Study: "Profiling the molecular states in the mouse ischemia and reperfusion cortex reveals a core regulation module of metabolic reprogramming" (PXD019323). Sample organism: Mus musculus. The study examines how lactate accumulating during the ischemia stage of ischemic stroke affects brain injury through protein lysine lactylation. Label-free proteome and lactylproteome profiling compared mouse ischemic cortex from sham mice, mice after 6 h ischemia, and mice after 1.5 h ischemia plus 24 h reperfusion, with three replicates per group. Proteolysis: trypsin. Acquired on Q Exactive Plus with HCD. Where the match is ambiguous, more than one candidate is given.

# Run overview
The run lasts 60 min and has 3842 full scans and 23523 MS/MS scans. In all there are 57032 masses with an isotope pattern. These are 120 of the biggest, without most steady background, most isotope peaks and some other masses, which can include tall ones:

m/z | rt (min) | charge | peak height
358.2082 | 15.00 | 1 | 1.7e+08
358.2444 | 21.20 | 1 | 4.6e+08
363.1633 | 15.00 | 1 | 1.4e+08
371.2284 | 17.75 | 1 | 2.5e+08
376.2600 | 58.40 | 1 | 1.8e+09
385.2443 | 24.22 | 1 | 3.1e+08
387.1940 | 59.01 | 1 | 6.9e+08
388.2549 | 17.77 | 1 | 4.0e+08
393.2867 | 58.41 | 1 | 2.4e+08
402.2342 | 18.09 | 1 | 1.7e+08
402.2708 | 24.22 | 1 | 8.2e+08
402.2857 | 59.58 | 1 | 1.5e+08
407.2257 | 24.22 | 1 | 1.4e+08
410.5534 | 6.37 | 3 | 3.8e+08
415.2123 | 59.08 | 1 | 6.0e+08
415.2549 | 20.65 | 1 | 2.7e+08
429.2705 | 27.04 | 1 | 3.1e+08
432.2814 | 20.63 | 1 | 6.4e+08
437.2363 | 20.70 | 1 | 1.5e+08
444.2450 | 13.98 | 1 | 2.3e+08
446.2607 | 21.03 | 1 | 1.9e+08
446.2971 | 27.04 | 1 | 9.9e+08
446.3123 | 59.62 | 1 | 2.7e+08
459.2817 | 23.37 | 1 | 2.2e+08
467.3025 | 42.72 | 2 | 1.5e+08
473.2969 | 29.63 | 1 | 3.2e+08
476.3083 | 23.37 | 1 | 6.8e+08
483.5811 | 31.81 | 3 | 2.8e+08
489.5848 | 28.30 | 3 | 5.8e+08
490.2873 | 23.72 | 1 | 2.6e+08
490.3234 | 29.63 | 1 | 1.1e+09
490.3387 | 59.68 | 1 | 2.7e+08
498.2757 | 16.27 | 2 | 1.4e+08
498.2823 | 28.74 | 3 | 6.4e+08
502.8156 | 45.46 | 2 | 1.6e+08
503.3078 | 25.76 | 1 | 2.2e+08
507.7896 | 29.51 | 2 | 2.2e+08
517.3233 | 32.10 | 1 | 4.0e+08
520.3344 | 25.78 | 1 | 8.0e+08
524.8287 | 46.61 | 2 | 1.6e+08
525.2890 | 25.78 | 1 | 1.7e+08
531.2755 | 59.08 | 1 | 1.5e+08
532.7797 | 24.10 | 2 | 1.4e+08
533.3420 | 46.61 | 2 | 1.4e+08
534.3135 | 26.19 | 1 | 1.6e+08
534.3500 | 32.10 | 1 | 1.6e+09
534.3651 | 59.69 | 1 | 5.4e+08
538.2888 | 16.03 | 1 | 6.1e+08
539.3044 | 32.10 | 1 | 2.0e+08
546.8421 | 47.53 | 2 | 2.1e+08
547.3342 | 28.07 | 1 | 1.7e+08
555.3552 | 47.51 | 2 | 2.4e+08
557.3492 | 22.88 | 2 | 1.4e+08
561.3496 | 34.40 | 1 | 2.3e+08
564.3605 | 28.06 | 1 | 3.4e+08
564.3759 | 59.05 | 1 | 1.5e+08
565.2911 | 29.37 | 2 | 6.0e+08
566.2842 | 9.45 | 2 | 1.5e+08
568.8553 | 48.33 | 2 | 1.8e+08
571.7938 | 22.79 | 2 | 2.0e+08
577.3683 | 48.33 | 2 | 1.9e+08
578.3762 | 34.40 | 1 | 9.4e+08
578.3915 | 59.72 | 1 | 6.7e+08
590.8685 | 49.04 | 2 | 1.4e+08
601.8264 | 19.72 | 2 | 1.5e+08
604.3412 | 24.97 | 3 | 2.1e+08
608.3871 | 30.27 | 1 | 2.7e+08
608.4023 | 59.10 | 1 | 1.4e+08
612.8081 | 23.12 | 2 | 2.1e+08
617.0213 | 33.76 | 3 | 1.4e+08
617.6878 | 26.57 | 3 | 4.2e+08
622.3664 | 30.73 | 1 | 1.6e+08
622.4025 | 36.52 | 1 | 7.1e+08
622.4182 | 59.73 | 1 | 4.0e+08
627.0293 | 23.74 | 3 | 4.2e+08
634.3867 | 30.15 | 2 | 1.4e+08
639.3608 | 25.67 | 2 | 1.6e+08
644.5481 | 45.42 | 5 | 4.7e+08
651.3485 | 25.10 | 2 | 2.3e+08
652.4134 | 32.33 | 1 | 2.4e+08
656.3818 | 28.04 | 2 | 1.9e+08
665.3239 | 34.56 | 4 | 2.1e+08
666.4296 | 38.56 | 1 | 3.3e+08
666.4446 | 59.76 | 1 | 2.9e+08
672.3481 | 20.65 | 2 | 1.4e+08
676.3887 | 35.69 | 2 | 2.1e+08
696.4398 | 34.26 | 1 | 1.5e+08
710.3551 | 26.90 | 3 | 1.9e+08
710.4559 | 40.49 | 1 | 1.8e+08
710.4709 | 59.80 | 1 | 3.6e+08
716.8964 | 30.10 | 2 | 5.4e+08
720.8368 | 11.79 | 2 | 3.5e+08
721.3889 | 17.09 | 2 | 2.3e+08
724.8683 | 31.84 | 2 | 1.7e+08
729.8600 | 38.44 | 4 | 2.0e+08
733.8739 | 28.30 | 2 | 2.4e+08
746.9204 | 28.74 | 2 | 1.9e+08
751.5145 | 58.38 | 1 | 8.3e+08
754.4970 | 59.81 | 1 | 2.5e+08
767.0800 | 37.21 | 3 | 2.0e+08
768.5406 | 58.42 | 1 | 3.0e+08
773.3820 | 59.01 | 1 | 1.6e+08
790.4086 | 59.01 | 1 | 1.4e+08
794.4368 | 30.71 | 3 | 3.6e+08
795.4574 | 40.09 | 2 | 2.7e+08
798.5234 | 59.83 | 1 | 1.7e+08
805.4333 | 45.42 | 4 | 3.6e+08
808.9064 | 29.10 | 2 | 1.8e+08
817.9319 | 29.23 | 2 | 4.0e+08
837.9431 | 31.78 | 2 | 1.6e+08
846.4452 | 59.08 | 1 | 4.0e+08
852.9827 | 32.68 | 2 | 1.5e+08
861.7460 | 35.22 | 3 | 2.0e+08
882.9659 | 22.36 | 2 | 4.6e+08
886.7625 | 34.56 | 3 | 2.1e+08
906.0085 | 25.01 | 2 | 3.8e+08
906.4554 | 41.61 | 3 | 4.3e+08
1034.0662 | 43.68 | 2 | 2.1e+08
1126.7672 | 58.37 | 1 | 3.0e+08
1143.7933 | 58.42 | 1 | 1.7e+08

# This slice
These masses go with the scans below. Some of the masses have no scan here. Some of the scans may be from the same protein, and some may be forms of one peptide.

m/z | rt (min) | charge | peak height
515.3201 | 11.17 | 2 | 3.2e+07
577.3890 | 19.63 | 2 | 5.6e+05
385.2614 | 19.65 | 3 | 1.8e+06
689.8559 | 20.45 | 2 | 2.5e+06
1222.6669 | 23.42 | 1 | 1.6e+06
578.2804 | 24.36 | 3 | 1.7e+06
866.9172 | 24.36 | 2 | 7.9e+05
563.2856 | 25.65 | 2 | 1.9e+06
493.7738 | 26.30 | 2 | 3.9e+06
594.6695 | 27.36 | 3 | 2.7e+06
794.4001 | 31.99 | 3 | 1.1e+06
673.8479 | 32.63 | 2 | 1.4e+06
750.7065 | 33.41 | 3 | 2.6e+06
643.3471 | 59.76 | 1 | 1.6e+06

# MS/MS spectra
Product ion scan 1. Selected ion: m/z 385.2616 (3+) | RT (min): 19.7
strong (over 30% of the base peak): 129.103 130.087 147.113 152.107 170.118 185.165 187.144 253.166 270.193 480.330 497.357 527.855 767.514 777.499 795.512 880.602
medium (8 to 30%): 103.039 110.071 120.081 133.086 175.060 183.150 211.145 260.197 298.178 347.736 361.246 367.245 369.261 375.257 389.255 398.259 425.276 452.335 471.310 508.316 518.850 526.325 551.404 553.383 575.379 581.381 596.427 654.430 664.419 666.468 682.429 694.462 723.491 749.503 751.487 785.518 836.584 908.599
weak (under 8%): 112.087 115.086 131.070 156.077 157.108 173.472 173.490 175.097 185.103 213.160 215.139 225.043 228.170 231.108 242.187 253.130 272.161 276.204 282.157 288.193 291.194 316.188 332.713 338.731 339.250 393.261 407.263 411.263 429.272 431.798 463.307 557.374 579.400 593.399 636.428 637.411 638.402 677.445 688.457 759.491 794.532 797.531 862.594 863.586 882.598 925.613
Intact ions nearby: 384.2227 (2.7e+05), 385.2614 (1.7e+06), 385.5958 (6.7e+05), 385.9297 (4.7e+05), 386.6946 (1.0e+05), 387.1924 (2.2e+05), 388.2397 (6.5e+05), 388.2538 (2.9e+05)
Possible peptides:
* VLRPLK(hib)TIK | strong, 90%
Peak annotations:
y1: 147.113
y2: 260.197
y3: 361.246
y4: 575.379
y4 2+: 288.193
y5: 688.457
y6: 785.518
y6 2+: 393.261
y7 2+: 471.310
y8 2+: 527.855
b2: 213.160
b3: 369.261
b5: 579.400
y1-H2O: 129.103
y1-NH3: 130.087
y2-H2O: 242.187
y4-H2O: 557.374
y6-H2O: 767.514
y8-H2O 2+: 518.850
a2: 185.165
a5: 551.404
internal LRP: 367.245
internal LK(hib)T-H2O: 411.263
internal PLK(hib): 425.276
internal LK(hib)T: 429.272
internal LRPL: 480.330
internal PLK(hib)T: 526.325
internal RPLK(hib): 581.381
Imm-R-NH3: 112.087

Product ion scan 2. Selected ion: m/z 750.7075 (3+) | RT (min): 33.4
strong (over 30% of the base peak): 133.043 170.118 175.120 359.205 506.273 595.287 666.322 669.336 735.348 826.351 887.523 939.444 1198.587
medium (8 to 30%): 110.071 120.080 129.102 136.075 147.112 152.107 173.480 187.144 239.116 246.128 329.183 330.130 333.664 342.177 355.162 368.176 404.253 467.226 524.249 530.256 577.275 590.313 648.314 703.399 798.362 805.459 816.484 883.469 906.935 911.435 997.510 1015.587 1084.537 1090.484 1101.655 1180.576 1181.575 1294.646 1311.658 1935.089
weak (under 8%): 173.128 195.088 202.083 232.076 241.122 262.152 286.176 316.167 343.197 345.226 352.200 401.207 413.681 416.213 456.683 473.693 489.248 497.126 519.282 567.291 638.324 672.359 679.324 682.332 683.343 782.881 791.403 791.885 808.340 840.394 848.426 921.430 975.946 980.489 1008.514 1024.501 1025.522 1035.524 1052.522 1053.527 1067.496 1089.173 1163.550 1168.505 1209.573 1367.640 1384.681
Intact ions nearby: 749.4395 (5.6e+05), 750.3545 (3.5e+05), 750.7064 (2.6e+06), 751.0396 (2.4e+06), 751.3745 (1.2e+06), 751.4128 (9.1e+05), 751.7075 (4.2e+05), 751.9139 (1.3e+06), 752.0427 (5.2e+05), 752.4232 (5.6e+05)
Possible peptides:
* HTLDGAAC(cam)LLNSNK(hib)YFPSR | strong, 90%
Peak annotations:
y1: 175.120
y2: 262.152
y3: 359.205
y4: 506.273
y5: 669.336
y6: 883.469
y7: 997.510
y8: 1084.537
y9: 1198.587
y10: 1311.658
b2: 239.116
b3: 352.200
b4: 467.226
b5: 524.249
b6: 595.287
b7: 666.322
b7 2+: 333.664
b8: 826.351
b8 2+: 413.681
b9: 939.444
b10: 1052.522
b13: 1367.640
y3-NH3: 342.177
y4-NH3: 489.248
y7-NH3: 980.489
y9-H2O: 1180.576
y10-NH3: 1294.646
b6-H2O: 577.275
b7-H2O: 648.314
b8-H2O: 808.340
b9-H2O: 921.430
b14-NH3 2+: 782.881
a6: 567.291
a7: 638.324
a8: 798.362
internal NS: 202.083
internal AC(cam): 232.076
internal NK(hib): 329.183
internal SNK(hib): 416.213
internal NSNK(hib): 530.256
Imm-H: 110.071
Imm-F: 120.080
Imm-C(cam): 133.043
Imm-Y: 136.075
b10 isotope: 1053.527

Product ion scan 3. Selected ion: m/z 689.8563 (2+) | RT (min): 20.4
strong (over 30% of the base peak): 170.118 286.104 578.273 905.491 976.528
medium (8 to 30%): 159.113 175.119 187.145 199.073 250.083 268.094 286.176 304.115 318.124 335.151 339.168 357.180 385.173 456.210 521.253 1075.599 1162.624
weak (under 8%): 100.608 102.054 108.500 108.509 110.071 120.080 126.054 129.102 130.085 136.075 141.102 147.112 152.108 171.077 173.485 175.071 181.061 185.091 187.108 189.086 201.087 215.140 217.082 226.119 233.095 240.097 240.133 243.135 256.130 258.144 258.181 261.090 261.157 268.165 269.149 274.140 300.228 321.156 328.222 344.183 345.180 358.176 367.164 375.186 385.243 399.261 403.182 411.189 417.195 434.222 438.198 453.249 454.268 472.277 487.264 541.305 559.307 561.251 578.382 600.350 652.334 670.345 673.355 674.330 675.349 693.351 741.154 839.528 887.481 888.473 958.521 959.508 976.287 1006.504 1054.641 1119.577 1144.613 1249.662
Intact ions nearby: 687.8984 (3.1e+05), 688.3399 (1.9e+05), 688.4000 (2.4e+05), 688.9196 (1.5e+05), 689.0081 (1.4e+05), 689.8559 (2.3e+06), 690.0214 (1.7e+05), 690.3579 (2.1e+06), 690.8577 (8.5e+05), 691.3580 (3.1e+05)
Possible peptides:
* ESSVAK(hib)LGSVC(cam)R | strong, 90%
Peak annotations:
y1: 175.119
y2: 335.151
y3: 434.222
y4: 521.253
y5: 578.273
y7: 905.491
y7 2+: 453.249
y8: 976.528
y9: 1075.599
y10: 1162.624
y11: 1249.662
b2: 217.082
b3: 304.115
b4: 403.182
y2-NH3: 318.124
y3-NH3: 417.195
y5-NH3: 561.251
y6-NH3: 674.330
y7-H2O: 887.481
y8-H2O: 958.521
y8-NH3: 959.508
y10-H2O: 1144.613
b2-H2O: 199.073
b3-H2O: 286.104
b4-H2O: 385.173
b5-H2O: 456.210
b6-H2O: 670.345
a1: 102.054
a2: 189.086
a4: 375.186
internal SV-CO: 159.113
internal SS: 175.071
internal SV: 187.108
internal SVA-H2O: 240.133
internal SSV-H2O: 256.130
internal SVA: 258.144
internal AK(hib)-CO: 258.181
internal SSV: 274.140
internal AK(hib): 286.176
internal K(hib)L-CO: 300.228
internal K(hib)L: 328.222
internal SSVA: 345.180
internal VAK(hib): 385.243
internal AK(hib)L: 399.261
internal SVAK(hib): 472.277

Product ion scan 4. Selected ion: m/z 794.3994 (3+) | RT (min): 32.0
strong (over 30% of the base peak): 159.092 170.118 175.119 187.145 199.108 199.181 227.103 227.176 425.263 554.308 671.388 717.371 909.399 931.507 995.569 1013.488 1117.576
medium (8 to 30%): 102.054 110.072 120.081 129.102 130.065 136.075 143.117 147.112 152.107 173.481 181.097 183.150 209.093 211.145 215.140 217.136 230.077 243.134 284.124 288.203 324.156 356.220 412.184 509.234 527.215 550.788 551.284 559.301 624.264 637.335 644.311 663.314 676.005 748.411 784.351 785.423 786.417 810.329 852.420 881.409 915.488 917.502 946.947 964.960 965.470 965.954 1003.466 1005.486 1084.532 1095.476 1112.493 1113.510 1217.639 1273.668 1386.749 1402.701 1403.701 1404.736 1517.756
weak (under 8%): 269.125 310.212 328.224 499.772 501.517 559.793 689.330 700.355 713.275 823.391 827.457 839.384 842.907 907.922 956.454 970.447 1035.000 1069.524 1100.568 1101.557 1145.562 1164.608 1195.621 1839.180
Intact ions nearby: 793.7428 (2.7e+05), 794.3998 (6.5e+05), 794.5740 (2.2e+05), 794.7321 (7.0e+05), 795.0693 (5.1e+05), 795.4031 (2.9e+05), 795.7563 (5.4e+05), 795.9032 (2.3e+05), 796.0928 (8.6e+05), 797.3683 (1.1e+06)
Possible peptides:
* ILEPPEGQDEGVWK(hib)YEHLR | strong, 90%
Peak annotations:
y1: 175.119
y2: 288.203
y3: 425.263
y4: 554.308
y5: 717.371
y6: 931.507
y7: 1117.576
y7 2+: 559.301
y9: 1273.668
y9 2+: 637.335
y10: 1402.701
y11: 1517.756
y12 2+: 823.391
y15 2+: 964.960
y16 2+: 1013.488
b2: 227.176
b3: 356.220
y5-NH3: 700.355
y7-NH3: 1100.568
y7-NH3 2+: 550.788
y13-H2O 2+: 842.907
y14-NH3 2+: 907.922
y15-NH3 2+: 956.454
b16-NH3 2+: 970.447
a2: 199.181
a3: 328.224
internal EP-CO: 199.108
internal EP-H2O: 209.093
internal LE-CO: 215.140
internal EP: 227.103
internal LE: 243.134
internal PEG: 284.124
internal EPP: 324.156
internal PEGQ: 412.184
internal PPEGQ: 509.234
internal PPEGQD: 624.264
Imm-E: 102.054
Imm-H: 110.072
Imm-Y: 136.075
Imm-W: 159.092
y7-NH3 2+ isotope: 551.284
y15 2+ isotope: 965.470
y10 isotope: 1403.701

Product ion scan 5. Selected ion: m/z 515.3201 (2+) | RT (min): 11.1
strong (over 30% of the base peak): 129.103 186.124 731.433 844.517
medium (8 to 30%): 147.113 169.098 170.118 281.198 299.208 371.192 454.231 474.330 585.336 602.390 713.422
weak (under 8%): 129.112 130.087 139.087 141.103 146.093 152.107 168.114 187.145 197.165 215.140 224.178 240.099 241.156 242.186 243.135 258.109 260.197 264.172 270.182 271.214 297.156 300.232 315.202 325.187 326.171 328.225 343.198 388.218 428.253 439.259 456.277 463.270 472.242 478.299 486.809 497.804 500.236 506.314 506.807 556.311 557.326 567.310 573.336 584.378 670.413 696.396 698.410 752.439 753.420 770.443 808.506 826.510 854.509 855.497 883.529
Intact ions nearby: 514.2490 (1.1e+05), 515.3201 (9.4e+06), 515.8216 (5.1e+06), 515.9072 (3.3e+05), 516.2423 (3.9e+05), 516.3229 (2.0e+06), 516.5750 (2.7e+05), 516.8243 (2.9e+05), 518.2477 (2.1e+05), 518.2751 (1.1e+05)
Possible peptides:
* GKLEQK(hib)LK | strong, 90%
Peak annotations:
y1: 147.113
y2: 260.197
y3: 474.330
y4: 602.390
y5: 731.433
y6: 844.517
y7 2+: 486.809
b2: 186.124
b3: 299.208
b4: 428.253
b5: 556.311
b6: 770.443
b7: 883.529
y1-H2O: 129.103
y1-NH3: 130.087
y2-H2O: 242.186
y4-H2O: 584.378
y5-H2O: 713.422
y6-H2O: 826.510
y7-NH3 2+: 478.299
b2-H2O: 168.114
b2-NH3: 169.098
b3-H2O: 281.198
b6-H2O: 752.439
b6-NH3: 753.420
a3: 271.214
precursor-H2O 2+: 506.314
precursor-NH3 2+: 506.807
internal LE-CO: 215.140
internal EQ-H2O: 240.099
internal LE: 243.135
internal EQ: 258.109
internal K(hib)L-CO: 300.232
internal QK(hib)-CO: 315.202
internal K(hib)L: 328.225
internal QK(hib): 343.198
internal LEQ: 371.192
internal EQK(hib)-H2O: 454.231
internal EQK(hib): 472.242

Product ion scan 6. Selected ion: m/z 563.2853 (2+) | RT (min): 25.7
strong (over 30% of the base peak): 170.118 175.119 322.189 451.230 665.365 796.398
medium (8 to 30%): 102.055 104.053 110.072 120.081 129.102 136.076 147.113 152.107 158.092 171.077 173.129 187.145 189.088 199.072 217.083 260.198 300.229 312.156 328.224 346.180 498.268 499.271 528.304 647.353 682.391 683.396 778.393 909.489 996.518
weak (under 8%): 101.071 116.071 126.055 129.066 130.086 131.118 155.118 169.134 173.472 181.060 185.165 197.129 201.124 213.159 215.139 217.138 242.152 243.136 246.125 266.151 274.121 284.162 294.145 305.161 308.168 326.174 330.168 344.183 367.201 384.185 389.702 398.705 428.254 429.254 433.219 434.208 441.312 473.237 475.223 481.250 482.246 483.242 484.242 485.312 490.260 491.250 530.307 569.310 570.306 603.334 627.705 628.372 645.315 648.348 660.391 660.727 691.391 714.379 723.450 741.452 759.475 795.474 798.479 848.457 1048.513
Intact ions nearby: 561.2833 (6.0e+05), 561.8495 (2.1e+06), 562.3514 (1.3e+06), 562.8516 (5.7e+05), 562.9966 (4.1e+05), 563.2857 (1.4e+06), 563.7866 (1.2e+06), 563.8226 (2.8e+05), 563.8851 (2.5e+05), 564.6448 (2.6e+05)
Possible peptides:
* ESIMK(hib)EFR | strong, 90%
Peak annotations:
y1: 175.119
y2: 322.189
y3: 451.230
y4: 665.365
y5: 796.398
y5 2+: 398.705
y6: 909.489
y7: 996.518
b2: 217.083
b3: 330.168
y1-NH3: 158.092
y2-NH3: 305.161
y3-H2O: 433.219
y3-NH3: 434.208
y4-H2O: 647.353
y5-H2O: 778.393
y5-H2O 2+: 389.702
b2-H2O: 199.072
b3-H2O: 312.156
a1: 102.055
a2: 189.088
internal SI-CO: 173.129
internal SI: 201.124
internal K(hib)E-H2O: 326.174
internal K(hib)E: 344.183
internal MK(hib): 346.180
internal MK(hib)E: 475.223
internal K(hib)EF: 491.250
Imm-M: 104.053
Imm-F: 120.081

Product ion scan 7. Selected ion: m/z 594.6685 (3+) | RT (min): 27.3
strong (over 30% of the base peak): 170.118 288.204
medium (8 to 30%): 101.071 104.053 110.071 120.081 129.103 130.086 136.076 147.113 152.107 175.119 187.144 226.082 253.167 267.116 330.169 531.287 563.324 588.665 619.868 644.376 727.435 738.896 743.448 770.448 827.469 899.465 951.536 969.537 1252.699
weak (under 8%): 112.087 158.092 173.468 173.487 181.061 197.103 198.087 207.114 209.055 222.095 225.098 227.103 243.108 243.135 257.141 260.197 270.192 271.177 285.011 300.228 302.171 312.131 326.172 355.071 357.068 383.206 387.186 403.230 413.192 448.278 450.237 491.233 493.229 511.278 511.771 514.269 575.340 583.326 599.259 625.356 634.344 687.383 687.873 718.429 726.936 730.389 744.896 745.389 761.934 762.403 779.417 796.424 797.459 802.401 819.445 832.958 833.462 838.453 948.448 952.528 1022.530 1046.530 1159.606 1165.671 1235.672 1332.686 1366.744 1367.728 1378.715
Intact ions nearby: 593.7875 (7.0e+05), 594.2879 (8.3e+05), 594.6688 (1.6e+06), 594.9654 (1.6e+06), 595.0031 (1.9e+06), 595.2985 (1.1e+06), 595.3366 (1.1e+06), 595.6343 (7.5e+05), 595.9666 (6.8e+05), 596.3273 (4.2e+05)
Possible peptides:
* QNSK(hib)LRPEVLQDLR | strong, 90%
Peak annotations:
y1: 175.119
y2: 288.204
y3: 403.230
y4: 531.287
y5: 644.376
y6: 743.448
y8: 969.537
y9 2+: 563.324
y10 2+: 619.868
y11 2+: 726.936
y12 2+: 770.448
y13 2+: 827.469
b2: 243.108
y1-NH3: 158.092
y2-H2O: 270.192
y2-NH3: 271.177
y4-NH3: 514.269
y4-H2O 2+: 257.141
y8-H2O: 951.536
y12-NH3 2+: 761.934
b2-H2O: 225.098
b2-NH3: 226.082
b3-H2O: 312.131
b8-NH3: 1022.530
b8-H2O 2+: 511.278
b8-NH3 2+: 511.771
b12-H2O 2+: 738.896
a1: 101.071
precursor-H2O 3+: 588.665
internal PE: 227.103
internal SK(hib): 302.171
internal PEV: 326.172
internal RPE: 383.206
Imm-R-NH3: 112.087
y11 2+ isotope: 727.435

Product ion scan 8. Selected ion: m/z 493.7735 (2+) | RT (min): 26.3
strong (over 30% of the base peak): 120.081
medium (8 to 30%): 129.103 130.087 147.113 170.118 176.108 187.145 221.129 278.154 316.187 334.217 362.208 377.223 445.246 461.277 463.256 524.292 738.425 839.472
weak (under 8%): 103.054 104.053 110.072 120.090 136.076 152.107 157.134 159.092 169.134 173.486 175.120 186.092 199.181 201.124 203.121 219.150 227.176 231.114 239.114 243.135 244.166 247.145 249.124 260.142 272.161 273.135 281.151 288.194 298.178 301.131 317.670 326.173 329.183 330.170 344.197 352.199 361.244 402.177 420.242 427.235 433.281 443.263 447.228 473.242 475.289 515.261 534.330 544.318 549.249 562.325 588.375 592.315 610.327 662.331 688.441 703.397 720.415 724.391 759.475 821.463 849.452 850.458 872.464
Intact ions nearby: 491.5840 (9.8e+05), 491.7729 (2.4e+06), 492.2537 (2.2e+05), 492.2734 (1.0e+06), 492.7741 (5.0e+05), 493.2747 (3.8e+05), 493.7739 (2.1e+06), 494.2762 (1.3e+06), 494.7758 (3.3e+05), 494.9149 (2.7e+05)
Possible peptides:
* FTK(hib)FVMK | strong, 90%
Peak annotations:
y1: 147.113
y2: 278.154
y3: 377.223
y4: 524.292
y5: 738.425
y6: 839.472
y6 2+: 420.242
b2: 249.124
b3: 463.256
b4: 610.327
y1-H2O: 129.103
y1-NH3: 130.087
y2-H2O: 260.142
y6-H2O: 821.463
b2-H2O: 231.114
b3-H2O: 445.246
b4-H2O: 592.315
a2: 221.129
internal FV-CO: 219.150
internal FV: 247.145
internal TK(hib)-CO: 288.194
internal TK(hib)-H2O: 298.178
internal TK(hib): 316.187
internal K(hib)F: 362.208
internal K(hib)FV: 461.277
internal TK(hib)FV: 562.325
Imm-M: 104.053
Imm-F: 120.081

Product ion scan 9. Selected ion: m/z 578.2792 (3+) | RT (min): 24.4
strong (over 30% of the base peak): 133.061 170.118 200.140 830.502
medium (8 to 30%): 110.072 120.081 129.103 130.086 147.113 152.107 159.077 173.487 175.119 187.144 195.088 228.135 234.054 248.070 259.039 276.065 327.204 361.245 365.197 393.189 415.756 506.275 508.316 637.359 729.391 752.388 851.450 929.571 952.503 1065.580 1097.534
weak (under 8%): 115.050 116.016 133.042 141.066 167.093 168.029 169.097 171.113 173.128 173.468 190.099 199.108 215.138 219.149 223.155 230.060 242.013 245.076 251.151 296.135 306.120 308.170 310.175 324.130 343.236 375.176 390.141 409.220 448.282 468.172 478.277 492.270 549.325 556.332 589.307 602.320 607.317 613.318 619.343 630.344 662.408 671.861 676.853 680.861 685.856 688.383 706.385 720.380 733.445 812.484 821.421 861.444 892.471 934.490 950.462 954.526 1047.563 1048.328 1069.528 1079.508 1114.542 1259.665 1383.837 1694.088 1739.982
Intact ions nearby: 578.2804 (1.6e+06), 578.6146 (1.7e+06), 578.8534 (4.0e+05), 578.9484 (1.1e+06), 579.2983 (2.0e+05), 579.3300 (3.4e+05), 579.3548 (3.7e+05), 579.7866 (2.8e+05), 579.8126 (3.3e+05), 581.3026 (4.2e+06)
Possible peptides:
* DC(cam)PTGHLTVDEFK(hib)K | strong, 90%
Peak annotations:
y1: 147.113
y2: 361.245
y3: 508.316
y4: 637.359
y5: 752.388
y6: 851.450
y7: 952.503
y8: 1065.580
y10: 1259.665
y10 2+: 630.344
y11 2+: 680.861
y12 2+: 729.391
b2: 276.065
y1-H2O: 129.103
y1-NH3: 130.086
y2-H2O: 343.236
y4-H2O: 619.343
y4-H2O 2+: 310.175
y7-H2O: 934.490
y8-H2O: 1047.563
y11-H2O 2+: 671.861
y12-H2O 2+: 720.380
a2: 248.070
internal TGH: 296.135
internal GHL: 308.170
internal PTGH: 393.189
internal TGHL: 409.220
internal PTGHL: 506.275
Imm-H: 110.072
Imm-F: 120.081
Imm-C(cam): 133.042

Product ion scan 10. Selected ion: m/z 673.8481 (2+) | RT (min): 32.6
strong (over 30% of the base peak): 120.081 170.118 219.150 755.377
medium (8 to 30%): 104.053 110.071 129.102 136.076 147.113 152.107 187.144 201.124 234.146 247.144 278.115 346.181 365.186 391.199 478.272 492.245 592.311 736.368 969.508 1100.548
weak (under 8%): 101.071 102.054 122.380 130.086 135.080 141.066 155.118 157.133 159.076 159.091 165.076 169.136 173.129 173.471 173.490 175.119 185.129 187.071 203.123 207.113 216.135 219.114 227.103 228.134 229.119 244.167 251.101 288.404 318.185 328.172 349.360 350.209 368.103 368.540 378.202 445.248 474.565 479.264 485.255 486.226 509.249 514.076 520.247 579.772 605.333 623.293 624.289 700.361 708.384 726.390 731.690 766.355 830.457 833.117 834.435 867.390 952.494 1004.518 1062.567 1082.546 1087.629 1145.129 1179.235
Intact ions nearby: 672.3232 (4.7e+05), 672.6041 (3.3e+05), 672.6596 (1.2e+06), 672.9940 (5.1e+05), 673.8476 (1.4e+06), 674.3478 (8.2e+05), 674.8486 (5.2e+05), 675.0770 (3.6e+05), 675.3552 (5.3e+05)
Possible peptides:
* FVMK(hib)YNLMSK | strong, 90%
Peak annotations:
y1: 147.113
y2: 234.146
y3: 365.186
y4: 478.272
y7: 969.508
y7 2+: 485.255
y8: 1100.548
b2: 247.144
b4: 592.311
b5: 755.377
y1-H2O: 129.102
y1-NH3: 130.086
y2-H2O: 216.135
y7-NH3: 952.494
y8-H2O: 1082.546
a2: 219.150
internal NL: 228.134
internal YN: 278.115
internal MK(hib)-CO: 318.185
internal MK(hib): 346.181
internal K(hib)Y-CO: 350.209
internal K(hib)Y: 378.202
internal YNL: 391.199
internal VMK(hib): 445.248
internal K(hib)YN: 492.245
internal K(hib)YNL: 605.333
Imm-M: 104.053
Imm-F: 120.081
Imm-Y: 136.076

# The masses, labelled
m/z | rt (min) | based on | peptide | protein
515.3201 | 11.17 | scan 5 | GKLEQK(hib)LK | Hpcal1 (or a close relative)
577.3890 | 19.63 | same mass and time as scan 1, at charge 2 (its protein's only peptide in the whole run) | VLRPLK(hib)TIK | Cacna1a (or a close relative) (rests on one peptide)
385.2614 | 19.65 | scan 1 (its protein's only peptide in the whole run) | VLRPLK(hib)TIK | Cacna1a (or a close relative) (rests on one peptide)
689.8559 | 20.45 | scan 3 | ESSVAK(hib)LGSVC(cam)R | Mob4
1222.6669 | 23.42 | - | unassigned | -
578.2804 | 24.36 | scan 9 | DC(cam)PTGHLTVDEFK(hib)K | Hpcal1
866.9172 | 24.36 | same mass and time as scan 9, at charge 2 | DC(cam)PTGHLTVDEFK(hib)K | Hpcal1
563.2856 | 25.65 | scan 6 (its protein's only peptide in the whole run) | ESIMK(hib)EFR | Eif4a3 (rests on one peptide)
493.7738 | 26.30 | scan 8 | FTK(hib)FVMK | Mob4
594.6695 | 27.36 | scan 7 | QNSK(hib)LRPEVLQDLR | Hpcal1
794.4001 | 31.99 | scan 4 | ILEPPEGQDEGVWK(hib)YEHLR | Mob4
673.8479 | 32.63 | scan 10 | FVMK(hib)YNLMSK | Mob4
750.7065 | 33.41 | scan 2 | HTLDGAAC(cam)LLNSNK(hib)YFPSR | Mob4
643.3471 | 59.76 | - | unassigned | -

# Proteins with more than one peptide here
- Scans 2, 3, 4, 8 and 10: 5 peptides of MOB-like protein phocein (Mob4, Q6PEB6). These scans cover residues 57-75, 127-145, 150-161 and 191-203 of its 225 residues.
- Scans 5, 7 and 9: 3 peptides of Hippocalcin-like protein 1 (Hpcal1, P62748). These scans cover residues 4-17, 37-50 and 95-102 of its 193 residues. 1 of the peptides could also come from a close relative.